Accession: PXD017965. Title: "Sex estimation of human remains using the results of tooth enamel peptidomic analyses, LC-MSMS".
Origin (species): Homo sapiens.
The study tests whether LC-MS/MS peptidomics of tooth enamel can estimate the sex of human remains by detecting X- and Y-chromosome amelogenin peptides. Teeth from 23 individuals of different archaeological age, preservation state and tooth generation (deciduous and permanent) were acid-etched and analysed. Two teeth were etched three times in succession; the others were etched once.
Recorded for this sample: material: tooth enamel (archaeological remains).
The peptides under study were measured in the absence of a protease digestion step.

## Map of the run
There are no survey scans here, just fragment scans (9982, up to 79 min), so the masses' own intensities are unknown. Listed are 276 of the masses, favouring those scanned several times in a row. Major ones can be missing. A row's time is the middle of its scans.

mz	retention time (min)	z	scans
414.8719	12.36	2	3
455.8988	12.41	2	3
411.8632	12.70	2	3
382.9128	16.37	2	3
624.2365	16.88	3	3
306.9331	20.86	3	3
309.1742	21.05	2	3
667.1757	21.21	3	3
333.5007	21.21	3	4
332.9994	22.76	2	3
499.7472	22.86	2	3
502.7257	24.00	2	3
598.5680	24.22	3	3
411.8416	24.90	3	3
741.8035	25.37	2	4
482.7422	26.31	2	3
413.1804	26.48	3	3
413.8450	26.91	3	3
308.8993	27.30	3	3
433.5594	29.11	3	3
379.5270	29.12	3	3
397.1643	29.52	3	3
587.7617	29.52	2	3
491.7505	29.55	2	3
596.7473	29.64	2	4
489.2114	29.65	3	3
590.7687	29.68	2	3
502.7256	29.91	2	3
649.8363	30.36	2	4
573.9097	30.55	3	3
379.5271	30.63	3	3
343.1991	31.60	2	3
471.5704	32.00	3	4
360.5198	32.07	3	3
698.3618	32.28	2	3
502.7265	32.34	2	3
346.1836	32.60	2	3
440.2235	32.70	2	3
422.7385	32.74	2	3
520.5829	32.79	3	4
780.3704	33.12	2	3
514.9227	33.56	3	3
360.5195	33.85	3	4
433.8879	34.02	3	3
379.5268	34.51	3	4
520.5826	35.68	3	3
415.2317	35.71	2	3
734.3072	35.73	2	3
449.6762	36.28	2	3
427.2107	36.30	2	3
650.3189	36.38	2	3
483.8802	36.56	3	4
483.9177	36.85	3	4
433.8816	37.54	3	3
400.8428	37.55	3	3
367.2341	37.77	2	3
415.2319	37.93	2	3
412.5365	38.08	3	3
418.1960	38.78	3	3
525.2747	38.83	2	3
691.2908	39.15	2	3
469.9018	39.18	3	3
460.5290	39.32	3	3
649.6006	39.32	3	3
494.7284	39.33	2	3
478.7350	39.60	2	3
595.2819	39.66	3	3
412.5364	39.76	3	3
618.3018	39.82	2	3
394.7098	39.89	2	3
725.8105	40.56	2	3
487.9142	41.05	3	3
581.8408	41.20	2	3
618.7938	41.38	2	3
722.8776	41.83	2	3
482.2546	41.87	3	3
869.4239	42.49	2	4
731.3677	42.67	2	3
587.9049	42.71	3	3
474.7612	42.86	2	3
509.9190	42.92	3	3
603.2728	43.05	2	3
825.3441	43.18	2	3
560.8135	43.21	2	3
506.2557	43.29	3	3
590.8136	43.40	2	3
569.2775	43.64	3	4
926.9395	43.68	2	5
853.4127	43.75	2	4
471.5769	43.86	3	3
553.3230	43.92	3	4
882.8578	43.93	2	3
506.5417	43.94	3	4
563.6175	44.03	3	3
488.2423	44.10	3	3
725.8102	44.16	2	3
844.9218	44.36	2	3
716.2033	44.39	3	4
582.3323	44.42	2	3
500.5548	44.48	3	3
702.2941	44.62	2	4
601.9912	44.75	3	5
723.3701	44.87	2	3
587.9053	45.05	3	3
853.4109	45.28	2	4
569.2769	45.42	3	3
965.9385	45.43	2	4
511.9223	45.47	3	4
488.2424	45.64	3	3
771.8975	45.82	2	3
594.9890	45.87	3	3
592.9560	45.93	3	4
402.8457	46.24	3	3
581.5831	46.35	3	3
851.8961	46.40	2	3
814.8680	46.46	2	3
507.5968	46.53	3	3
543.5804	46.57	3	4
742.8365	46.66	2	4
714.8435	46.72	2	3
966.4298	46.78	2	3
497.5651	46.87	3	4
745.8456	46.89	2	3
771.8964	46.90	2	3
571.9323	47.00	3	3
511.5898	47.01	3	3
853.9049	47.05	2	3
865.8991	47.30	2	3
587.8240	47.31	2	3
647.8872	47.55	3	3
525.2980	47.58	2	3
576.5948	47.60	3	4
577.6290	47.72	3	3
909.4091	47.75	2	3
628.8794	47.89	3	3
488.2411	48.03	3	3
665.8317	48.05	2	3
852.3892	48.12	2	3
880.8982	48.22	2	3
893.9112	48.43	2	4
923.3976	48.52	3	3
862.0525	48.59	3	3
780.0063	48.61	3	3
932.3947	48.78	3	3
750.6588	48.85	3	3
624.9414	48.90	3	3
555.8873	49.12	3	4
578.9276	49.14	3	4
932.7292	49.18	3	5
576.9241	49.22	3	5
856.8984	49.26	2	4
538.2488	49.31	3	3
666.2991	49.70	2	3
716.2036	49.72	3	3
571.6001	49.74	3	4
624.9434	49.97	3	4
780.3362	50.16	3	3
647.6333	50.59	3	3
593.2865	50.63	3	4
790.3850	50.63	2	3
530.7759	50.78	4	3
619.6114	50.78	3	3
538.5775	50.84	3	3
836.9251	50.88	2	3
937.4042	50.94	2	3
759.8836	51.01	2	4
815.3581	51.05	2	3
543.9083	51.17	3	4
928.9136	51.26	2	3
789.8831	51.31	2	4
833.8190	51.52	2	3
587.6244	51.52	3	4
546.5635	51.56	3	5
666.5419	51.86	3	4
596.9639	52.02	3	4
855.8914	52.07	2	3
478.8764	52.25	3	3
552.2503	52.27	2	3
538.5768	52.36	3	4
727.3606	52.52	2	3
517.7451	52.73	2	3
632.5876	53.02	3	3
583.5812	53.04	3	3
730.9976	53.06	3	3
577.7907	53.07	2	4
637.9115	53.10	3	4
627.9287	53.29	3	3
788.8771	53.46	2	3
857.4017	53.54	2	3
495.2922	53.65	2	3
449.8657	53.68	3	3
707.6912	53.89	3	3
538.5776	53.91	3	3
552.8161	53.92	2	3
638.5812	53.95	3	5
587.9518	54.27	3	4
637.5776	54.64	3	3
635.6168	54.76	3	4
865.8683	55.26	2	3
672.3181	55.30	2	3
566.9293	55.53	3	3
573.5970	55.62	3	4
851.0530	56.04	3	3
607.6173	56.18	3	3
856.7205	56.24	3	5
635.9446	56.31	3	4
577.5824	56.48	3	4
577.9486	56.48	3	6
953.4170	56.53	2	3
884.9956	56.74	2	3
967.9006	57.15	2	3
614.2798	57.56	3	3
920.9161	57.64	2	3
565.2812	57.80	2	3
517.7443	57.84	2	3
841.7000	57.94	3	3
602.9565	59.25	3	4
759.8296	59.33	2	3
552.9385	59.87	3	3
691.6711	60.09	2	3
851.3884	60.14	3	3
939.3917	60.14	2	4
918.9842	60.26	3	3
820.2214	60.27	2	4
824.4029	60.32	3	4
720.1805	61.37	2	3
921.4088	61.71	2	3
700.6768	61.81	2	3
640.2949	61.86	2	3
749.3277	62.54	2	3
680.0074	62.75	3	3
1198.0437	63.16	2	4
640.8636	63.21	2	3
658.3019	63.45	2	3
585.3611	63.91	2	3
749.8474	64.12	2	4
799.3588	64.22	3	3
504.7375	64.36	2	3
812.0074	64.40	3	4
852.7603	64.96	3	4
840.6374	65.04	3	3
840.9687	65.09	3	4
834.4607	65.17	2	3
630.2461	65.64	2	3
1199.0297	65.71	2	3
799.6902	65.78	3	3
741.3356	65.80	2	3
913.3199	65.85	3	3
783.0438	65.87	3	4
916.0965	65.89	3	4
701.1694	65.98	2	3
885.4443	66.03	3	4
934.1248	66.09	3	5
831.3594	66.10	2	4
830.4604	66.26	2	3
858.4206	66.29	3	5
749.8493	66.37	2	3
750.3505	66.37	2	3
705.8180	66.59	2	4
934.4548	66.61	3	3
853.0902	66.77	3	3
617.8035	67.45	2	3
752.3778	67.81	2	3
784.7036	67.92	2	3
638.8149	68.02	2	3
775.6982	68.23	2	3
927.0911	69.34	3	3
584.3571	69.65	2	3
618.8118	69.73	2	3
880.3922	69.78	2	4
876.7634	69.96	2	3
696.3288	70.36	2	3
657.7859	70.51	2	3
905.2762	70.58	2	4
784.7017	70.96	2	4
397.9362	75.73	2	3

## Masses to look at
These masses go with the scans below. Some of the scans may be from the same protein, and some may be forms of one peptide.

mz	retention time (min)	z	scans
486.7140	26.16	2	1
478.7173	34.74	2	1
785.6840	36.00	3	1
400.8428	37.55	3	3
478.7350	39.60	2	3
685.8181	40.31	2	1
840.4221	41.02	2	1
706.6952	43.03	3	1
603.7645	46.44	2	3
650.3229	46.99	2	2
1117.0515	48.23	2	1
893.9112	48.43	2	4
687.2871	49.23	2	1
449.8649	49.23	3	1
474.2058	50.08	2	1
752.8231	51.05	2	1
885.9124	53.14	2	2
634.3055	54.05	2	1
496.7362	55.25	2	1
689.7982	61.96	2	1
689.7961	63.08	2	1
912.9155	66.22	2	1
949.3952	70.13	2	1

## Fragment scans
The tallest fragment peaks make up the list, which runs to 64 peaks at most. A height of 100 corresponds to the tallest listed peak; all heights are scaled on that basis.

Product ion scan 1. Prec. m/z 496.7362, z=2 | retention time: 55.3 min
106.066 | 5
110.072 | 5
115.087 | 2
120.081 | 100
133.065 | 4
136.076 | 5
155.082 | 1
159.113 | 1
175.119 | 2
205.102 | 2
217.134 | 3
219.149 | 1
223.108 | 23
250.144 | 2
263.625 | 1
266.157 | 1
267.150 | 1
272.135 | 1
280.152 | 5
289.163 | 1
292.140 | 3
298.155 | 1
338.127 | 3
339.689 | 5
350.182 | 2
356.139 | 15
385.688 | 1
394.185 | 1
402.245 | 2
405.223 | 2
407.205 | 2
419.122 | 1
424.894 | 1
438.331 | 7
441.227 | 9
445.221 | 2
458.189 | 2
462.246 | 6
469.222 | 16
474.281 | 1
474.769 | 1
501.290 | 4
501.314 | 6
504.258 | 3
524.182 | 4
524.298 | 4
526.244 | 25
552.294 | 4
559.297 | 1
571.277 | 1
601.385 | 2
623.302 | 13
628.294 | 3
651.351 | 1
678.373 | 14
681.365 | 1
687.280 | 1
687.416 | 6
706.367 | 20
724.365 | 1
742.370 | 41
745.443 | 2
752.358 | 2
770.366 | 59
Peak assignments: 223.108 y2 | 356.139 b3 | 469.222 b4 | 526.244 b5 | 263.625 b5(2+) | 623.302 b6 | 770.366 b7 | 385.688 b7(2+) | 155.082 b2-CH4SO | 292.140 b3-CH4SO | 338.127 b3-H2O | 405.223 b4-CH4SO | 462.246 b5-CH4SO | 559.297 b6-CH4SO | 706.367 b7-CH4SO | 752.358 b7-H2O | 441.227 a4 | 742.370 a7 | 110.072 imm. H | 120.081 imm. F
Best hit: M[+15.9949]AHLGPFFG
Confidence in the match: probable, 95%
Other candidates: n/a
Source protein: Enamelin (ENAM, Q9NRM1)

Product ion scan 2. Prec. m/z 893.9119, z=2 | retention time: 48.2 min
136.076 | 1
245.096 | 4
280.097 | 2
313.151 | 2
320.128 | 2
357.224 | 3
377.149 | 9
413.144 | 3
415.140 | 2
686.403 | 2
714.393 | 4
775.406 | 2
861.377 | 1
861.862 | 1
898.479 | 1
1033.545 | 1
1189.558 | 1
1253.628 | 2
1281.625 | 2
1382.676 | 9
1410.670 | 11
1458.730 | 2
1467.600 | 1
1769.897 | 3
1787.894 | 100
Peak assignments: 280.097 y3 | 377.149 y4 | 357.224 b3 | 714.393 b6 | 898.479 b8 | 1281.625 b11 | 1410.670 b12 | 313.151 y4-CH4SO | 686.403 a6 | 1253.628 a11 | 1382.676 a12 | 136.076 imm. Y
Best hit: SIRPPYPSYGYEPM[+15.9949]GG
Confidence in the match: probable, 90%
Other candidates: n/a
Source protein: Amelogenin, X isoform (AMELX, Q99217)

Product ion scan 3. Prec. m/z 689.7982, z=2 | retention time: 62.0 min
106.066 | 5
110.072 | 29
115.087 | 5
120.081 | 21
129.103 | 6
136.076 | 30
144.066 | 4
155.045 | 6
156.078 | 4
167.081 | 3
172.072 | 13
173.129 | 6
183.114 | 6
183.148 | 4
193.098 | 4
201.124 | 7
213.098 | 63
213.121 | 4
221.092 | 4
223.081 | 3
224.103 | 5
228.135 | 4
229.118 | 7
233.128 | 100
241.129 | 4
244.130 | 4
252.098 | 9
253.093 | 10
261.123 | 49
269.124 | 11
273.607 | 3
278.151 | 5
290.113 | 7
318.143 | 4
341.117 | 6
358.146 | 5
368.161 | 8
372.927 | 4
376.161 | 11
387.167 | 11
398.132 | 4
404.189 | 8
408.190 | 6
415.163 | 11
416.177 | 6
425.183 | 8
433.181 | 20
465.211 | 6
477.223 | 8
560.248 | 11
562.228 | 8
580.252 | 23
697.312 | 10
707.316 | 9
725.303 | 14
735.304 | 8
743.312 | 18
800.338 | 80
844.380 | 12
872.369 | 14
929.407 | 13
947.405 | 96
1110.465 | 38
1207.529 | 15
Peak assignments: 213.098 y2 | 376.161 y3 | 433.181 y4 | 580.252 y5 | 743.312 y6 | 800.338 y7 | 947.405 y8 | 1110.465 y9 | 1207.529 y10 | 172.072 b2 | 269.124 b3 | 155.045 b2-NH3 | 252.098 b3-NH3 | 415.163 b4-NH3 | 562.228 b5-NH3 | 241.129 a3 | 193.098 int GY-CO | 221.092 int GY | 233.128 int PY-CO | 261.123 int PY | 368.161 int YFG | 408.190 int PYF | 425.183 int GYFG | 465.211 int PYFG | 110.072 imm. H | 120.081 imm. F | 136.076 imm. Y
Best hit: GNPYFGYFGYHG
Confidence in the match: confident, 99%
Other candidates: n/a
Source protein: Enamelin (ENAM, Q9NRM1)

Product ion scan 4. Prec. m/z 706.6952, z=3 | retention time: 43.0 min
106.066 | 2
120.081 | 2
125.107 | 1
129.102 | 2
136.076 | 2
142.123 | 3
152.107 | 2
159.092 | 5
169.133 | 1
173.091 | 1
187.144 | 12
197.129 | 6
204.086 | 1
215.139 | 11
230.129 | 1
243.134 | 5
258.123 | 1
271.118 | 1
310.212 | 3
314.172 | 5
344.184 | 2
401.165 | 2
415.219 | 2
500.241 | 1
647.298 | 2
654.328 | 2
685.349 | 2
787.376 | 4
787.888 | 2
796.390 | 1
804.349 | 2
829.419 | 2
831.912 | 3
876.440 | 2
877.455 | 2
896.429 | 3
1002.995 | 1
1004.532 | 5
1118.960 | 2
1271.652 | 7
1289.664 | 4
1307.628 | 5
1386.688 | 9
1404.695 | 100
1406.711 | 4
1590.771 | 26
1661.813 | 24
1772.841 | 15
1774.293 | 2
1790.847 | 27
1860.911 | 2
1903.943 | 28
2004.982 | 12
Peak assignments: 647.298 y5 | 876.440 y7 | 1004.532 y8 | 1307.628 y11 | 654.328 y11(2+) | 1404.695 y12 | 1590.771 y13 | 1661.813 y14 | 1790.847 y15 | 1903.943 y16 | 2004.982 y17 | 1002.995 y17(2+) | 215.139 b2 | 1386.688 y12-H2O | 787.376 y13-NH3(2+) | 1772.841 y15-H2O | 197.129 b2-H2O | 310.212 b3-H2O | 187.144 a2 | 230.129 int AW-CO | 243.134 int LE | 258.123 int AW | 314.172 int LEA | 344.184 int TLE | 401.165 int PSTD | 415.219 int TLEA | 159.092 imm. W
Best hit: LTLEAWPSTDKTKREEVD
Confidence in the match: confident, 99%
Other candidates: n/a
Source protein: Amelogenin, X isoform (AMELX, Q99217)

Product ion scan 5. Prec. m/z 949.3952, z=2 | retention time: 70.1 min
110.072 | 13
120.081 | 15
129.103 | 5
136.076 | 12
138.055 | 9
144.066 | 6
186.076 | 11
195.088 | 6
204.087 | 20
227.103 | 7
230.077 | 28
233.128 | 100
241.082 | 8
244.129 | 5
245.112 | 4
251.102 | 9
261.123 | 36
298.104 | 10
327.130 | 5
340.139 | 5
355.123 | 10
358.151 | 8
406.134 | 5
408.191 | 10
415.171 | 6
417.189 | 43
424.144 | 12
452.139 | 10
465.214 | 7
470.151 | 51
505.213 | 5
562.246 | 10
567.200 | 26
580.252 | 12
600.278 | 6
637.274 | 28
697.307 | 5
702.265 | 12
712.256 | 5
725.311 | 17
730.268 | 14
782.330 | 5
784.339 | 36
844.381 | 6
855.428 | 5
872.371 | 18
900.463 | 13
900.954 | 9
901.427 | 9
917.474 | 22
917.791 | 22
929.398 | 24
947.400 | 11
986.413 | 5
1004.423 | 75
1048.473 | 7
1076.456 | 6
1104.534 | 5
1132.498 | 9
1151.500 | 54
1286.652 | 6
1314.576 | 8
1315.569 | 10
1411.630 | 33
Peak assignments: 417.189 y4 | 580.252 y5 | 637.274 y6 | 784.339 y7 | 947.400 y8 | 1004.423 y9 | 1151.500 y10 | 1314.576 y11 | 1411.630 y12 | 241.082 b2-H2O | 298.104 b3-H2O | 355.123 b4-H2O | 470.151 b5-NH3 | 567.200 b6-NH3 | 730.268 b7-NH3 | 195.088 int HG | 233.128 int PY-CO | 261.123 int PY | 358.151 int GYH | 408.191 int PYF | 415.171 int GYHG | 465.214 int PYFG | 110.072 imm. H | 120.081 imm. F | 136.076 imm. Y | 1315.569 y11 13C
Best hit: EEGGNPYFGYFGYHGFG
Confidence in the match: confident, 99%
Other candidates: n/a
Source protein: Enamelin (ENAM, Q9NRM1)

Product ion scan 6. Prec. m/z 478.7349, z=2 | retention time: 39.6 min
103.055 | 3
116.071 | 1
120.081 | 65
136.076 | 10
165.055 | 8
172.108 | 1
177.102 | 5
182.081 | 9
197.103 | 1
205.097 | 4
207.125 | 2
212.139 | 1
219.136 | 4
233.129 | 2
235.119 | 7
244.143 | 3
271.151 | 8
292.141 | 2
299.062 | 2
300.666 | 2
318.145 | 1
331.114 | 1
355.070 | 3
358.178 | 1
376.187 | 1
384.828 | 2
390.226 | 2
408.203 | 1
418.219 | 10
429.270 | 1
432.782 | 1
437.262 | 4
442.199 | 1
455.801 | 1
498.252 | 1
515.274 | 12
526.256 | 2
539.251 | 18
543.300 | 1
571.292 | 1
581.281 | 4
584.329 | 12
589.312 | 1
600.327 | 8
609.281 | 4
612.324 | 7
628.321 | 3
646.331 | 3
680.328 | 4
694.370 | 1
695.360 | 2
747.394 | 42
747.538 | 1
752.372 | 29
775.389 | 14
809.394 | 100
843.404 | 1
Peak assignments: 182.081 y1 | 442.199 y3 | 539.251 y4 | 752.372 y6 | 809.394 y7 | 205.097 b2 | 418.219 b4 | 515.274 b5 | 612.324 b6 | 775.389 b7 | 177.102 a2 | 390.226 a4 | 584.329 a6 | 747.394 a7 | 271.151 int GGR | 358.178 int PPY | 120.081 imm. F | 136.076 imm. Y
Best hit: FGGRPPYY
Confidence in the match: confident, 99%
Other candidates: n/a
Source protein: Enamelin (ENAM, Q9NRM1)

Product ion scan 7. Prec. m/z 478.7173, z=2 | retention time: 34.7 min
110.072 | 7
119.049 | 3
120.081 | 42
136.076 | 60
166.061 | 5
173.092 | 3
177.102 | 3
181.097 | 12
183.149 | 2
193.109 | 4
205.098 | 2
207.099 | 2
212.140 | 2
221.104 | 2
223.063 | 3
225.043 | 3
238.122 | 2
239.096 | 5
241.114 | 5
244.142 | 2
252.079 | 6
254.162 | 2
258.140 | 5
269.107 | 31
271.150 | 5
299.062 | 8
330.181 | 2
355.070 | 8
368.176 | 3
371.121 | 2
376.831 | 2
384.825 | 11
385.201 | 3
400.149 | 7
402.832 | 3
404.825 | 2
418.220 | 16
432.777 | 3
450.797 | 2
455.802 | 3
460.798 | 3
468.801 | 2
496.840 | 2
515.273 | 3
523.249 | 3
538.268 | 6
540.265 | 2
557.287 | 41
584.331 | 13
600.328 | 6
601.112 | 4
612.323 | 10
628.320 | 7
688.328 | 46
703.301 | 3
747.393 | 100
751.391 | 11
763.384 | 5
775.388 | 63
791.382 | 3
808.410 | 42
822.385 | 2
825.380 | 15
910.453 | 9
Peak assignments: 173.092 y2 | 557.287 y5 | 688.328 y6 | 825.380 y7 | 269.107 b2 | 400.149 b3 | 540.265 y5-NH3 | 241.114 a2 | 385.201 int MPR | 110.072 imm. H
Best hit: MHMPRMPG
Confidence in the match: probable, 95%
Other candidates: n/a
Source protein: Enamelin (ENAM, Q9NRM1)

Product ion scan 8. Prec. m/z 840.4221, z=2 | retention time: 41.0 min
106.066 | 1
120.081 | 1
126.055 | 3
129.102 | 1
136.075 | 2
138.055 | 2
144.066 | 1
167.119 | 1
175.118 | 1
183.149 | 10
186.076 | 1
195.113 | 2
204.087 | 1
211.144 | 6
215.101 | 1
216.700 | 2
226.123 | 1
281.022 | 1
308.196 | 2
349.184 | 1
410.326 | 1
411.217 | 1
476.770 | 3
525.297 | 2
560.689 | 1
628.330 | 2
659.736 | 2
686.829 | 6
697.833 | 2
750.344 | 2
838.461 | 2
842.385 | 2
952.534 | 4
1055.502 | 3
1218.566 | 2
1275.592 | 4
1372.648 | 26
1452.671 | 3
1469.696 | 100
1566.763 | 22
Peak assignments: 842.385 y8 | 1055.502 y10 | 1218.566 y11 | 1275.592 y12 | 1372.648 y13 | 686.829 y13(2+) | 1469.696 y14 | 1566.763 y15 | 211.144 b2 | 308.196 b3 | 838.461 b8 | 1452.671 y14-NH3 | 411.217 b8-NH3(2+) | 183.149 a2 | 167.119 int PP-CO | 195.113 int PP | 349.184 int PPPG | 136.075 imm. Y
Best hit: LPPPGYGRPPISNEEG
Confidence in the match: probable, 90%
Other candidates: n/a
Source protein: Enamelin (ENAM, Q9NRM1)

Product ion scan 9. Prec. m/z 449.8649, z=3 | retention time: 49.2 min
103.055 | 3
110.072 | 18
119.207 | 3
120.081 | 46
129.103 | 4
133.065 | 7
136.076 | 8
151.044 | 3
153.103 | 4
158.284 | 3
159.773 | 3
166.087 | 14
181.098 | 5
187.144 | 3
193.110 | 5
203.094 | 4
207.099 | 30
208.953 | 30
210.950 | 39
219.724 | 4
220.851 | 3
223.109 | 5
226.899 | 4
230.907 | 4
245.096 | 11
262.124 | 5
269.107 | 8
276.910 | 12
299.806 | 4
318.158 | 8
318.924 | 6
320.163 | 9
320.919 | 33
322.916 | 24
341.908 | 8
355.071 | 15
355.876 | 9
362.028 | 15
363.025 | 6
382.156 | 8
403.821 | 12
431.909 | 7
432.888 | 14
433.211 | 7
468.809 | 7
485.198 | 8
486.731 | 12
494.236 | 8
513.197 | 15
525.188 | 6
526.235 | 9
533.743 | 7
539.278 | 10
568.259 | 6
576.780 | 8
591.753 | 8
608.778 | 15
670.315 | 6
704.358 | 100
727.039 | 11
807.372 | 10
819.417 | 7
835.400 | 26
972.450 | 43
Peak assignments: 166.087 y1 | 223.109 y2 | 320.163 y3 | 704.358 y6 | 835.400 y7 | 972.450 y8 | 486.731 y8(2+) | 608.778 y10(2+) | 513.197 b4 | 591.753 b10(2+) | 576.780 y10-CH4SO(2+) | 382.156 int PM[+15.9949]H | 539.278 int PRMPG | 110.072 imm. H | 120.081 imm. F
Best hit: MPM[+15.9949]HMPRMPGF
Confidence in the match: possible, 60%
Other candidates: M[+15.9949]PMHMPRMPGF (possible, 40%)
Localization is not certain.
Source protein: Enamelin (ENAM, Q9NRM1)

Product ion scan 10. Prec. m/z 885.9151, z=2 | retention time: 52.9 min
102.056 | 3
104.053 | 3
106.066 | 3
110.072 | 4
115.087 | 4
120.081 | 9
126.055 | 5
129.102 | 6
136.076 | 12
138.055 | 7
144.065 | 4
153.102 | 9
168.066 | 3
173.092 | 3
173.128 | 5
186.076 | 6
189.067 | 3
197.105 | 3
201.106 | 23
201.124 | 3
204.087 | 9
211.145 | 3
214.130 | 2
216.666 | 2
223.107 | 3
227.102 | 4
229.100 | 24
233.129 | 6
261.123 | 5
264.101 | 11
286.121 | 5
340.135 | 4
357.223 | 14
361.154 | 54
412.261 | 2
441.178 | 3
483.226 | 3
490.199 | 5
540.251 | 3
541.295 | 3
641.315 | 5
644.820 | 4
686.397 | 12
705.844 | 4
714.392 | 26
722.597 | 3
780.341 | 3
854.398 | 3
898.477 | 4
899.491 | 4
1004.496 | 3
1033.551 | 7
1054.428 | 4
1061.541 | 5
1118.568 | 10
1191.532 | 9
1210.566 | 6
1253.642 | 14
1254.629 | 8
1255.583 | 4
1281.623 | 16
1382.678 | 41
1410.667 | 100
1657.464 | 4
Compared with scan 2, this peptide measures about 15.99 Da lighter. Recurring here: scan 2's b3, b6, b8, b11 and b12. Moved by the same mass: scan 2's y3 to 264.101, y4 to 361.154.
Peak assignments: 264.101 y3 | 361.154 y4 | 490.199 y5 | 201.124 b2 | 357.223 b3 | 714.392 b6 | 898.477 b8 | 1061.541 b9 | 1118.568 b10 | 1281.623 b11 | 641.315 b11(2+) | 1410.667 b12 | 705.844 b12(2+) | 173.128 a2 | 686.397 a6 | 1033.551 a9 | 1382.678 a12 | 189.067 int MG | 201.106 int PM-CO | 227.102 int EP | 229.100 int PM | 233.129 int PY-CO | 261.123 int PY | 286.121 int PMG | 102.056 imm. E | 104.053 imm. M | 136.076 imm. Y
Best hit: SIRPPYPSYGYEPMGG
Confidence in the match: confident, 99%
Other candidates: n/a
Source protein: Amelogenin, X isoform (AMELX, Q99217)

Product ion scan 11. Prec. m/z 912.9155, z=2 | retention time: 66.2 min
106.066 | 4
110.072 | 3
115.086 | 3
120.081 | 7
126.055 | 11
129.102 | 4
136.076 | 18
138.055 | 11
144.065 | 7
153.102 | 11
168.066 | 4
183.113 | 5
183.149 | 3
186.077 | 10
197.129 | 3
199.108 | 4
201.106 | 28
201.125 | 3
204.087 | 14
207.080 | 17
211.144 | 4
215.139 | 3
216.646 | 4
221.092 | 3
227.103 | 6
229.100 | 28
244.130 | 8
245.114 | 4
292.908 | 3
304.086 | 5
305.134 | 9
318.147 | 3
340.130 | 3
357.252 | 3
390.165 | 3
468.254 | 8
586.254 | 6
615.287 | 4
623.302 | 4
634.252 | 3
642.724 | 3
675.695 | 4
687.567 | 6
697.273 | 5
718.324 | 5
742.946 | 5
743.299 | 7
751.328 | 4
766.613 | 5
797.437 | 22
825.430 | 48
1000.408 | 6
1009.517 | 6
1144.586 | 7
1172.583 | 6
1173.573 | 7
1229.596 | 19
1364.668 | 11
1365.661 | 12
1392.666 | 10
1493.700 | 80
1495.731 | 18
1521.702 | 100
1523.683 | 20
Peak assignments: 207.080 y2 | 1000.408 y9 | 468.254 b4 | 825.430 b7 | 1009.517 b9 | 1172.583 b10 | 1229.596 b11 | 1392.666 b12 | 1521.702 b13 | 1144.586 a10 | 1364.668 a12 | 1493.700 a13 | 390.165 int YEP | 136.076 imm. Y | 1365.661 a12 13C
Best hit: [-17.0265]-QSIRPPYPSYGYEPMG
Confidence in the match: confident, 99%
Other candidates: n/a
Source protein: Amelogenin, X isoform (AMELX, Q99217)

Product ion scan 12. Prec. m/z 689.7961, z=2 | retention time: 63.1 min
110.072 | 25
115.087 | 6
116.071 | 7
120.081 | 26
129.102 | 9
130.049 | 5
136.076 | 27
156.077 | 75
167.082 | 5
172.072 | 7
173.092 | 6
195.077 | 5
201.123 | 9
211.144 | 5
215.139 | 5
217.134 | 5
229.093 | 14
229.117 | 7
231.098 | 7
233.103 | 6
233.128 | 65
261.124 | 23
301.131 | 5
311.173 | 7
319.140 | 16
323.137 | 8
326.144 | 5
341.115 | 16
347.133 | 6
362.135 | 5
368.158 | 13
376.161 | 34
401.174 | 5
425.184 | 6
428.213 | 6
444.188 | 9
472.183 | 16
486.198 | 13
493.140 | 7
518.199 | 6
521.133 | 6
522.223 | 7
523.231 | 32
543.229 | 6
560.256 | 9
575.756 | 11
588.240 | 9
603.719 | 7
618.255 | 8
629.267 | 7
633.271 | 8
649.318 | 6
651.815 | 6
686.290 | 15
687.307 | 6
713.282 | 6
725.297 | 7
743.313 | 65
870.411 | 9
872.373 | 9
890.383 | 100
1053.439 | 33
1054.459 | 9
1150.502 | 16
Peak assignments: 156.077 y1 | 319.140 y2 | 376.161 y3 | 523.231 y4 | 686.290 y5 | 743.313 y6 | 890.383 y7 | 1053.439 y8 | 1150.502 y9 | 575.756 y9(2+) | 229.093 b3 | 326.144 b4 | 301.131 y2-H2O | 472.183 b5-NH3 | 172.072 int GN | 233.128 int PY-CO | 261.124 int PY | 368.158 int YFG | 425.184 int GYFG | 110.072 imm. H | 120.081 imm. F | 136.076 imm. Y
Best hit: GGNPYFGYFGYH
Confidence in the match: confident, 99%
Other candidates: n/a
Source protein: Enamelin (ENAM, Q9NRM1)

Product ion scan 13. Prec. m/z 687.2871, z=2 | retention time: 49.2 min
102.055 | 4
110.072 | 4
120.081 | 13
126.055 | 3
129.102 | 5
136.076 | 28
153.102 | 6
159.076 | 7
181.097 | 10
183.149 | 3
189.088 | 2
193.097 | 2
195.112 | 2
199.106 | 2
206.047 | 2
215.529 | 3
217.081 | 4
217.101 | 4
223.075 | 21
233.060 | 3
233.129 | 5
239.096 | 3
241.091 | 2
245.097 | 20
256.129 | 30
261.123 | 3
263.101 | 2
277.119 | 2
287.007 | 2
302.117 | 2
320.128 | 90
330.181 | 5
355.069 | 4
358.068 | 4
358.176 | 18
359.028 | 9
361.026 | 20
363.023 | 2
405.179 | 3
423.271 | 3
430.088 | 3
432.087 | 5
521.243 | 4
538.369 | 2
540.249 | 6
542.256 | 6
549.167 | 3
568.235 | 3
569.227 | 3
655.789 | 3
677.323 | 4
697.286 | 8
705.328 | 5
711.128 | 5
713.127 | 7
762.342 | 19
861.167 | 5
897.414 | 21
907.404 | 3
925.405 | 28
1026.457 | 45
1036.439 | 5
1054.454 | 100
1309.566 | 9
Peak assignments: 223.075 y2 | 320.128 y3 | 195.112 b2 | 358.176 b3 | 542.256 b5 | 705.328 b6 | 762.342 b7 | 925.405 b8 | 1054.454 b9 | 159.076 y2-CH4SO | 256.129 y3-CH4SO | 302.117 y3-H2O | 907.404 b8-H2O | 1036.439 b9-H2O | 330.181 a3 | 677.323 a6 | 897.414 a8 | 1026.457 a9 | 217.101 int PM[+15.9949]-CO | 233.129 int PY-CO | 245.097 int PM[+15.9949] | 261.123 int PY | 405.179 int PSYG | 568.235 int PSYGY | 697.286 int PSYGYE | 102.055 imm. E | 136.076 imm. Y
Best hit: PPYPSYGYEPM[+15.9949]G
Confidence in the match: confident, 99%
Other candidates: n/a
Source protein: Amelogenin, X isoform (AMELX, Q99217)

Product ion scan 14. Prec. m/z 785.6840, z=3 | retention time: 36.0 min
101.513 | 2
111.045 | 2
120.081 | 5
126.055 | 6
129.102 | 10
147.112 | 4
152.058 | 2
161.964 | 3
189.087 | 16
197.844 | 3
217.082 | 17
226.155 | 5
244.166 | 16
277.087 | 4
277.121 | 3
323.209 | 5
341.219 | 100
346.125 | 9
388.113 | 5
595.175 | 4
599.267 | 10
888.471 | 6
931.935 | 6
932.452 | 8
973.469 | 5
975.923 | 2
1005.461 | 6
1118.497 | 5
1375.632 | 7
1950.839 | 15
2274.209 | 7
Peak assignments: 147.112 y1 | 244.166 y2 | 341.219 y3 | 931.935 y15(2+) | 1005.461 y16(2+) | 217.082 b2 | 346.125 b3 | 129.102 y1-H2O | 226.155 y2-H2O | 323.209 y3-H2O | 189.087 a2 | 277.087 int EM[+15.9949] | 277.121 int FE | 599.267 int PKEED | 120.081 imm. F
Best hit: SEEM[+15.9949]FEQDFEKPKEEDPPK
Confidence in the match: probable, 90%
Other candidates: n/a
Source protein: Enamelin (ENAM, Q9NRM1)

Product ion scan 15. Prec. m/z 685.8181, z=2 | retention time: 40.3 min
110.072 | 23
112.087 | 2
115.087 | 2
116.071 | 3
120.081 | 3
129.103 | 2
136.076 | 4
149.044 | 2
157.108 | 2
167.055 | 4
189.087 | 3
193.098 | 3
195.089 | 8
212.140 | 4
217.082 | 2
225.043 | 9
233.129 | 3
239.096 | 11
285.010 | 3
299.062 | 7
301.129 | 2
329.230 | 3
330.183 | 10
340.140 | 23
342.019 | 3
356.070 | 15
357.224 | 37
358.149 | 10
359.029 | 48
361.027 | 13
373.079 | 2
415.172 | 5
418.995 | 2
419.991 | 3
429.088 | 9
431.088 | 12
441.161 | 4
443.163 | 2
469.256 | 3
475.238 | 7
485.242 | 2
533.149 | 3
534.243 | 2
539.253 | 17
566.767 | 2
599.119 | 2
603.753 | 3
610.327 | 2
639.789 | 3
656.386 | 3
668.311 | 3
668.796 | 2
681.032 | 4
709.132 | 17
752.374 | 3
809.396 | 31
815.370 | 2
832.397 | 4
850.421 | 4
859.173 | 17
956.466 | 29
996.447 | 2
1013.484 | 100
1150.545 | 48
Against scan 6, this peptide measures about 414.17 Da heavier. Recurring here: scan 6's y4, y6 and y7. Moved by the same mass: scan 6's b4 to 832.397 (b8 here).
Peak assignments: 539.253 y4 | 752.374 y6 | 809.396 y7 | 956.466 y8 | 1013.484 y9 | 1150.545 y10 | 358.149 b3 | 415.172 b4 | 832.397 b8 | 996.447 y9-NH3 | 340.140 b3-H2O | 301.129 b6-H2O(2+) | 815.370 b8-NH3 | 193.098 a2 | 195.089 int HG | 110.072 imm. H | 112.087 imm. R-NH3 | 120.081 imm. F | 136.076 imm. Y
Best hit: GYHGFGGRPPYY
Confidence in the match: confident, 99%
Other candidates: n/a
Source protein: Enamelin (ENAM, Q9NRM1)

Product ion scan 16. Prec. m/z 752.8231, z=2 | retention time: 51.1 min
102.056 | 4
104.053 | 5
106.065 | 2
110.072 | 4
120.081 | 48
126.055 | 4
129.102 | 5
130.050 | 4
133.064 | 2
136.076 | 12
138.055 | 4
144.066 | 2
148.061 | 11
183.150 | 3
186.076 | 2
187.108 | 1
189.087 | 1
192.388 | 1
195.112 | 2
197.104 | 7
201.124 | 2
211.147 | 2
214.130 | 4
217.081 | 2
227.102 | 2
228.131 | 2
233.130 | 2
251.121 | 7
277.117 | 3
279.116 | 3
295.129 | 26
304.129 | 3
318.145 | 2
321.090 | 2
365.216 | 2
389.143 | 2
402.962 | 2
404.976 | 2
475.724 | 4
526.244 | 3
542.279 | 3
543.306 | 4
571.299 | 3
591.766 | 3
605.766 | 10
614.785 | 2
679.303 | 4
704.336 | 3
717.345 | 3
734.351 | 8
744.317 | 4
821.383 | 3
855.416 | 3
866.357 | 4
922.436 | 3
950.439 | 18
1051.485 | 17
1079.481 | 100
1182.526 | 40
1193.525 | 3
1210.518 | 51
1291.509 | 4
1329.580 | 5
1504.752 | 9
Peak assignments: 148.061 y1 | 295.129 y2 | 1291.509 y10 | 214.130 b2 | 571.299 b5 | 950.439 b8 | 475.724 b8(2+) | 1079.481 b9 | 1210.518 b10 | 605.766 b10(2+) | 679.303 b11(2+) | 130.050 y1-H2O | 277.117 y2-H2O | 197.104 b2-NH3 | 717.345 b6-NH3 | 543.306 a5 | 922.436 a8 | 1051.485 a9 | 1182.526 a10 | 744.317 p-NH3(2+) | 189.087 int SE-CO | 195.112 int PP | 217.081 int SE | 251.121 int MF-CO | 279.116 int MF | 102.056 imm. E | 104.053 imm. M | 120.081 imm. F | 136.076 imm. Y
Best hit: GRPPYYSEEMFE
Confidence in the match: confident, 99%
Other candidates: n/a
Source protein: Enamelin (ENAM, Q9NRM1)

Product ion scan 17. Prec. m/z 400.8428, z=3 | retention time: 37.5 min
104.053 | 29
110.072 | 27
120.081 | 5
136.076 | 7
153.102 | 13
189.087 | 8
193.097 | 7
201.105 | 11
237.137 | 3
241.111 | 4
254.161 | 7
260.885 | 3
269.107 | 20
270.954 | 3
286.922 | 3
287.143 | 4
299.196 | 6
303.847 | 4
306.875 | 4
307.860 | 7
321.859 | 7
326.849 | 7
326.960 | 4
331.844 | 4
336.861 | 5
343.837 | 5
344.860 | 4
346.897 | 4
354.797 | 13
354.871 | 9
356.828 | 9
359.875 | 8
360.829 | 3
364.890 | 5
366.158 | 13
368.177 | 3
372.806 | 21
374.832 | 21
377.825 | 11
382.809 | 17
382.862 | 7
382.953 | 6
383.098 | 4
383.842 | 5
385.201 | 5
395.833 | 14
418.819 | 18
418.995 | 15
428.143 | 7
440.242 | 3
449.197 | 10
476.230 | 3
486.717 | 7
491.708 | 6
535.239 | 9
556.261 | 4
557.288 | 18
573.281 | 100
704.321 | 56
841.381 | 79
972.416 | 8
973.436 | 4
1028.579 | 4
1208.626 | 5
Peak assignments: 476.230 y4 | 573.281 y5 | 287.143 y5(2+) | 704.321 y6 | 841.381 y7 | 972.416 y8 | 486.717 y8(2+) | 535.239 y9(2+) | 556.261 y5-NH3 | 201.105 a2 | 241.111 int MH-CO | 254.161 int PR | 269.107 int MH | 366.158 int PMH | 385.201 int MPR | 104.053 imm. M | 110.072 imm. H
Best hit: MPMHMPRM[+15.9949]PG
Confidence in the match: likely, 80%
Other candidates: MPMHMPRMP[+15.9949]G (unlikely, 15%)
Localization is not certain.
Source protein: Enamelin (ENAM, Q9NRM1)

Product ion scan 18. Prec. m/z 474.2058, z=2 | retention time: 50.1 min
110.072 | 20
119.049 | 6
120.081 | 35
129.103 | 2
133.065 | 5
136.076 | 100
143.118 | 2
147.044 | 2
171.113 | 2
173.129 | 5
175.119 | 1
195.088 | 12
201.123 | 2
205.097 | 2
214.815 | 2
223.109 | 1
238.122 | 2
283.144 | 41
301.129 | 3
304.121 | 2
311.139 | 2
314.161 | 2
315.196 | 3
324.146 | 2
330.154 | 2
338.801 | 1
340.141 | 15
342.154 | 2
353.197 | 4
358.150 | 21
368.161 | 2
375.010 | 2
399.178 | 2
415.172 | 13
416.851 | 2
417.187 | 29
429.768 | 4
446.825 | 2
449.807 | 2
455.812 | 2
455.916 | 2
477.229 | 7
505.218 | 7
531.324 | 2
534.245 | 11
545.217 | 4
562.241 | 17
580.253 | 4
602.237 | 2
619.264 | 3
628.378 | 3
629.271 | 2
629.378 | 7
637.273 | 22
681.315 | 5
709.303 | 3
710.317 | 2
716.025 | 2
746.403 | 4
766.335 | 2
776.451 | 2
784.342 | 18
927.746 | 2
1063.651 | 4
Relative to scan 5, the neutral mass is about 950.38 Da lighter. The peaks in common include scan 5's y4, y5, y6 and y7.
Peak assignments: 223.109 y2 | 417.187 y4 | 580.253 y5 | 637.273 y6 | 784.342 y7 | 311.139 b2 | 368.161 b3 | 205.097 y2-H2O | 399.178 y4-H2O | 283.144 a2 | 195.088 int HG | 301.129 int YH | 342.154 int HGF | 358.150 int GYH | 415.172 int GYHG | 505.218 int FGYH | 110.072 imm. H | 120.081 imm. F | 136.076 imm. Y
Best hit: YFGYHGFG
Confidence in the match: confident, 99%
Other candidates: n/a
Source protein: Enamelin (ENAM, Q9NRM1)

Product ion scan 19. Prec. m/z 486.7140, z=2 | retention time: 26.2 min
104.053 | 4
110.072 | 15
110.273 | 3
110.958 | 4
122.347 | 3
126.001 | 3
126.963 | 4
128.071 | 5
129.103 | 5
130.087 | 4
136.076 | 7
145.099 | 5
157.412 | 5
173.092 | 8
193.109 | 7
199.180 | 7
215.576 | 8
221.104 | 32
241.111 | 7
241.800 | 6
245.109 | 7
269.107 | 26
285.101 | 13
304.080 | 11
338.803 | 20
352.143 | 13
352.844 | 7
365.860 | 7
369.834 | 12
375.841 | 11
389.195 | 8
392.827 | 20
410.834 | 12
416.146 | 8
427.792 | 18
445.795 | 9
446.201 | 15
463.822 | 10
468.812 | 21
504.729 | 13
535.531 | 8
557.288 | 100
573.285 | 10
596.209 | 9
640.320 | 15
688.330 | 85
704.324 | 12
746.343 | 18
Relative to scan 7, this peptide measures about 15.99 Da heavier. Shared peaks include that scan's y2, y5 and y6. Moved by the same mass: that scan's b2 to 285.101, b3 to 416.146.
Peak assignments: 173.092 y2 | 557.288 y5 | 688.330 y6 | 285.101 b2 | 416.146 b3 | 221.104 b2-CH4SO | 352.143 b3-CH4SO | 104.053 imm. M | 110.072 imm. H
Best hit: M[+15.9949]HMPRMPG
Confidence in the match: probable, 85%
Other candidates: n/a
Source protein: Enamelin (ENAM, Q9NRM1)

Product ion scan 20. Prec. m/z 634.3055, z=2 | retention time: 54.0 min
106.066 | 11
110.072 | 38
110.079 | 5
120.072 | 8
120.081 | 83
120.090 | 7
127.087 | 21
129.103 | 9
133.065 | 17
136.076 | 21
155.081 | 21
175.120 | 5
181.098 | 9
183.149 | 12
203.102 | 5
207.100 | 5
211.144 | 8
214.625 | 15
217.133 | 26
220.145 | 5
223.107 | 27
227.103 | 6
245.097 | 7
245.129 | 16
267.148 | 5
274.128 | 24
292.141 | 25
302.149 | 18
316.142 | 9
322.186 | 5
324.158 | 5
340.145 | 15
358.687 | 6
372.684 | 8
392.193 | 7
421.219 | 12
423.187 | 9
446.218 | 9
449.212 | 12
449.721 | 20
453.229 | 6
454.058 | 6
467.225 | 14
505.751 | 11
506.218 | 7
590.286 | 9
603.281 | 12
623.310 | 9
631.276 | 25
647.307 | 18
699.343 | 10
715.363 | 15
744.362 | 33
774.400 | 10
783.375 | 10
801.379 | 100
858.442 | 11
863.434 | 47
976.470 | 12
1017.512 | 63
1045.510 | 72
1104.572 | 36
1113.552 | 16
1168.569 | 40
Against scan 1, this peptide measures about 275.14 Da heavier. The peaks in common include scan 1's y2. Moved by the same mass: scan 1's b3 to 631.276 (b6 here), b4 to 744.362 (b7 here), b5 to 801.379 (b8 here), b7 to 1045.510 (b10 here).
Peak assignments: 223.107 y2 | 467.225 y4 | 774.400 y7 | 976.470 y9 | 155.081 b2 | 292.141 b3 | 631.276 b6 | 316.142 b6(2+) | 744.362 b7 | 372.684 b7(2+) | 801.379 b8 | 449.721 b9(2+) | 1045.510 b10 | 274.128 b3-H2O | 783.375 b8-H2O | 392.193 b8-H2O(2+) | 127.087 a2 | 603.281 a6 | 1017.512 a10 | 217.133 int PF-CO | 245.129 int PF | 302.149 int GPF | 322.186 int AHL | 340.145 int HMA | 453.229 int MAHL | 110.072 imm. H | 120.081 imm. F
Best hit: GPHMAHLGPFFG
Confidence in the match: confident, 99%
Other candidates: n/a
Source protein: Enamelin (ENAM, Q9NRM1)

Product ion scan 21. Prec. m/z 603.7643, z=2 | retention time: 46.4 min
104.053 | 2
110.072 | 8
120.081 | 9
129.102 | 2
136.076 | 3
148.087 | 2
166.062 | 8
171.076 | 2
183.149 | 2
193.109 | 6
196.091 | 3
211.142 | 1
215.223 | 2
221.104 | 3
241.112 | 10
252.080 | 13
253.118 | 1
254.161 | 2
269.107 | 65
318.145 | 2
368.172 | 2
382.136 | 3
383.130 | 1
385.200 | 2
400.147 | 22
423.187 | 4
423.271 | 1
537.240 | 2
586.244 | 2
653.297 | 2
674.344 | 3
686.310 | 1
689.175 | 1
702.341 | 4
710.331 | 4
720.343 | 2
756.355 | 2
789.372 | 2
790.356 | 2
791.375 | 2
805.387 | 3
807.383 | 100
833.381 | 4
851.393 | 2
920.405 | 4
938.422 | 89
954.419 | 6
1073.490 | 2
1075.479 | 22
Against scan 7, the neutral mass is about 250.09 Da heavier. Recurring here: scan 7's b2 and b3. Shifted by that mass: that scan's y5 to 807.383 (y7 here), y6 to 938.422 (y8 here), y7 to 1075.479 (y9 here).
Peak assignments: 253.118 y2 | 710.331 y6 | 807.383 y7 | 938.422 y8 | 1075.479 y9 | 269.107 b2 | 400.147 b3 | 653.297 b5 | 954.419 b8 | 789.372 y7-H2O | 790.356 y7-NH3 | 920.405 y8-H2O | 382.136 b3-H2O | 318.145 b5-H2O(2+) | 241.112 a2 | 254.161 int PR | 385.200 int MPR | 702.341 int PRM[+15.9949]PGF | 104.053 imm. M | 110.072 imm. H | 120.081 imm. F
Best hit: MHMPRM[+15.9949]PGFS
Confidence in the match: probable, 90%
Other candidates: MHMPRMP[+15.9949]GFS (unlikely, 10%)
Localization is not certain.
Source protein: Enamelin (ENAM, Q9NRM1)

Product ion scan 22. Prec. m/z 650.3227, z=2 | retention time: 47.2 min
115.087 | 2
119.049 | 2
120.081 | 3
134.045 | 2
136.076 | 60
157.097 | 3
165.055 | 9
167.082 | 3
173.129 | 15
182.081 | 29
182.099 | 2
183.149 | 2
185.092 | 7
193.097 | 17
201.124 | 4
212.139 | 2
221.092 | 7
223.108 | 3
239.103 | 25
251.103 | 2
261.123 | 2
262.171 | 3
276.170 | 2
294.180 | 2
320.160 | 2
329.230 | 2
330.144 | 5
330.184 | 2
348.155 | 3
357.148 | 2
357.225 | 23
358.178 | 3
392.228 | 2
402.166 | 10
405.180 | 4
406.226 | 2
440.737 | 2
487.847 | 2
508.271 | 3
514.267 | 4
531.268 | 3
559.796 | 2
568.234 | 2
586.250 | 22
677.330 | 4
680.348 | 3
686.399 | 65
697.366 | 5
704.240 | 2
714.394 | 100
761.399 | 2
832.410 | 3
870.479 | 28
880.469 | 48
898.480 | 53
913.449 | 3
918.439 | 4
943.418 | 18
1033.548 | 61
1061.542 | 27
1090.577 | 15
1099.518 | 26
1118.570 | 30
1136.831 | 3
Compared with scan 10, this peptide measures about 471.18 Da lighter. Shared peaks include scan 10's b2, b3, b6, b8, b9 and b10.
Peak assignments: 182.081 y1 | 239.103 y2 | 402.166 y3 | 586.250 y5 | 943.418 y8 | 1099.518 y9 | 201.124 b2 | 357.225 b3 | 276.170 b5(2+) | 714.394 b6 | 406.226 b7(2+) | 898.480 b8 | 1061.542 b9 | 531.268 b9(2+) | 1118.570 b10 | 221.092 y2-H2O | 568.234 y5-H2O | 697.366 b6-NH3 | 880.469 b8-H2O | 440.737 b8-H2O(2+) | 173.129 a2 | 329.230 a3 | 686.399 a6 | 870.479 a8 | 1033.548 a9 | 157.097 int PS-CO | 167.082 int PS-H2O | 185.092 int PS | 223.108 int SY-CO | 251.103 int SY | 261.123 int PY | 330.144 int YPS-H2O | 348.155 int YPS | 358.178 int PPY | 405.180 int PSYG | 136.076 imm. Y
Best hit: SIRPPYPSYGY
Confidence in the match: confident, 99%
Other candidates: n/a
Source protein: Amelogenin, X isoform (AMELX, Q99217)

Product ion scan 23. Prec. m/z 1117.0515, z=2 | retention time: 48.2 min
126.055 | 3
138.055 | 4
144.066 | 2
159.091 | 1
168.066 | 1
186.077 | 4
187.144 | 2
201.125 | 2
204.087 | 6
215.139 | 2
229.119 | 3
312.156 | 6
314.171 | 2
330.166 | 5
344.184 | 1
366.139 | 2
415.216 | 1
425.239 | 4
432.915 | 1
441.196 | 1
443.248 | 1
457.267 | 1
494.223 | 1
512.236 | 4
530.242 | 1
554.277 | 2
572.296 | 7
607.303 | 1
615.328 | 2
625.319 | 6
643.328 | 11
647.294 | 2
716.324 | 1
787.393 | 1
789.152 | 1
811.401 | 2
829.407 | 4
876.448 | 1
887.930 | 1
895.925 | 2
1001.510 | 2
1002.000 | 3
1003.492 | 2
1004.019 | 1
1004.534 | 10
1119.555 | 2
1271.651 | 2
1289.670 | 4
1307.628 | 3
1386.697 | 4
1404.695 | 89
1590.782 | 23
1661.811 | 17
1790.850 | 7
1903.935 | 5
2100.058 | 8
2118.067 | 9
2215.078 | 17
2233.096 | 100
Against scan 4, the neutral mass is about 115.02 Da heavier. Shared peaks include scan 4's y7, y8, y11, y12, y13, y14, y15 and y16. Moved by the same mass: scan 4's b2 to 330.166 (b3 here).
Peak assignments: 647.294 y5 | 876.448 y7 | 1004.534 y8 | 1119.555 y9 | 1307.628 y11 | 1404.695 y12 | 1590.782 y13 | 1661.811 y14 | 1790.850 y15 | 895.925 y15(2+) | 1903.935 y16 | 2118.067 y18 | 229.119 b2 | 330.166 b3 | 443.248 b4 | 572.296 b5 | 643.328 b6 | 829.407 b7 | 2100.058 b18 | 312.156 b3-H2O | 425.239 b4-H2O | 554.277 b5-H2O | 625.319 b6-H2O | 811.401 b7-H2O | 201.125 a2 | 2233.096 p | 187.144 int LT-CO | 215.139 int LT | 314.171 int LEA | 415.216 int TLEA | 457.267 int LTLE | 159.091 imm. W
Best hit: DLTLEAWPSTDKTKREEVD
Confidence in the match: confident, 99%
Other candidates: n/a
Source protein: Amelogenin, X isoform (AMELX, Q99217)

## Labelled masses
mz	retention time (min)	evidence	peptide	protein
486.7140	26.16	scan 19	M[+15.9949]HMPRMPG	ENAM
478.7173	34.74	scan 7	MHMPRMPG	ENAM
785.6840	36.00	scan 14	SEEM[+15.9949]FEQDFEKPKEEDPPK	ENAM
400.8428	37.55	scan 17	MPMHMPRM[+15.9949]PG (site uncertain)	ENAM
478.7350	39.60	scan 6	FGGRPPYY	ENAM
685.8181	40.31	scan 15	GYHGFGGRPPYY	ENAM
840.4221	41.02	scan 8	LPPPGYGRPPISNEEG	ENAM
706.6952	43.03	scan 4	LTLEAWPSTDKTKREEVD	AMELX
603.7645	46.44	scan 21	MHMPRM[+15.9949]PGFS (site uncertain)	ENAM
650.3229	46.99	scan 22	SIRPPYPSYGY	AMELX
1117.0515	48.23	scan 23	DLTLEAWPSTDKTKREEVD	AMELX
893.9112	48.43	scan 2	SIRPPYPSYGYEPM[+15.9949]GG	AMELX
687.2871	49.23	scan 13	PPYPSYGYEPM[+15.9949]G	AMELX
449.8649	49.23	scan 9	MPM[+15.9949]HMPRMPGF (site uncertain)	ENAM
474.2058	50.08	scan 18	YFGYHGFG	ENAM
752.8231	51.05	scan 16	GRPPYYSEEMFE	ENAM
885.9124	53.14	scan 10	SIRPPYPSYGYEPMGG	AMELX
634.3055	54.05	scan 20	GPHMAHLGPFFG	ENAM
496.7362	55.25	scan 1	M[+15.9949]AHLGPFFG	ENAM
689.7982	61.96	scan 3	GNPYFGYFGYHG	ENAM
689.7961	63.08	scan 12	GGNPYFGYFGYH	ENAM
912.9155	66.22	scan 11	[-17.0265]-QSIRPPYPSYGYEPMG	AMELX
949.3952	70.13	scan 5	EEGGNPYFGYFGYHGFG	ENAM

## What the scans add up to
- Scans 1, 3, 5, 6, 7, 8, 9, 12, 14, 15, 16, 17, 18, 19, 20 and 21: 15 peptides of Enamelin (ENAM, Q9NRM1). These scans cover residues 40-51, 68-79 and 180-234 of its 1142 residues.
- Scans 2, 4, 10, 11, 13, 22 and 23: 6 peptides of Amelogenin, X isoform (AMELX, Q99217). These scans cover residues 43-59 and 173-191 of its 191 residues.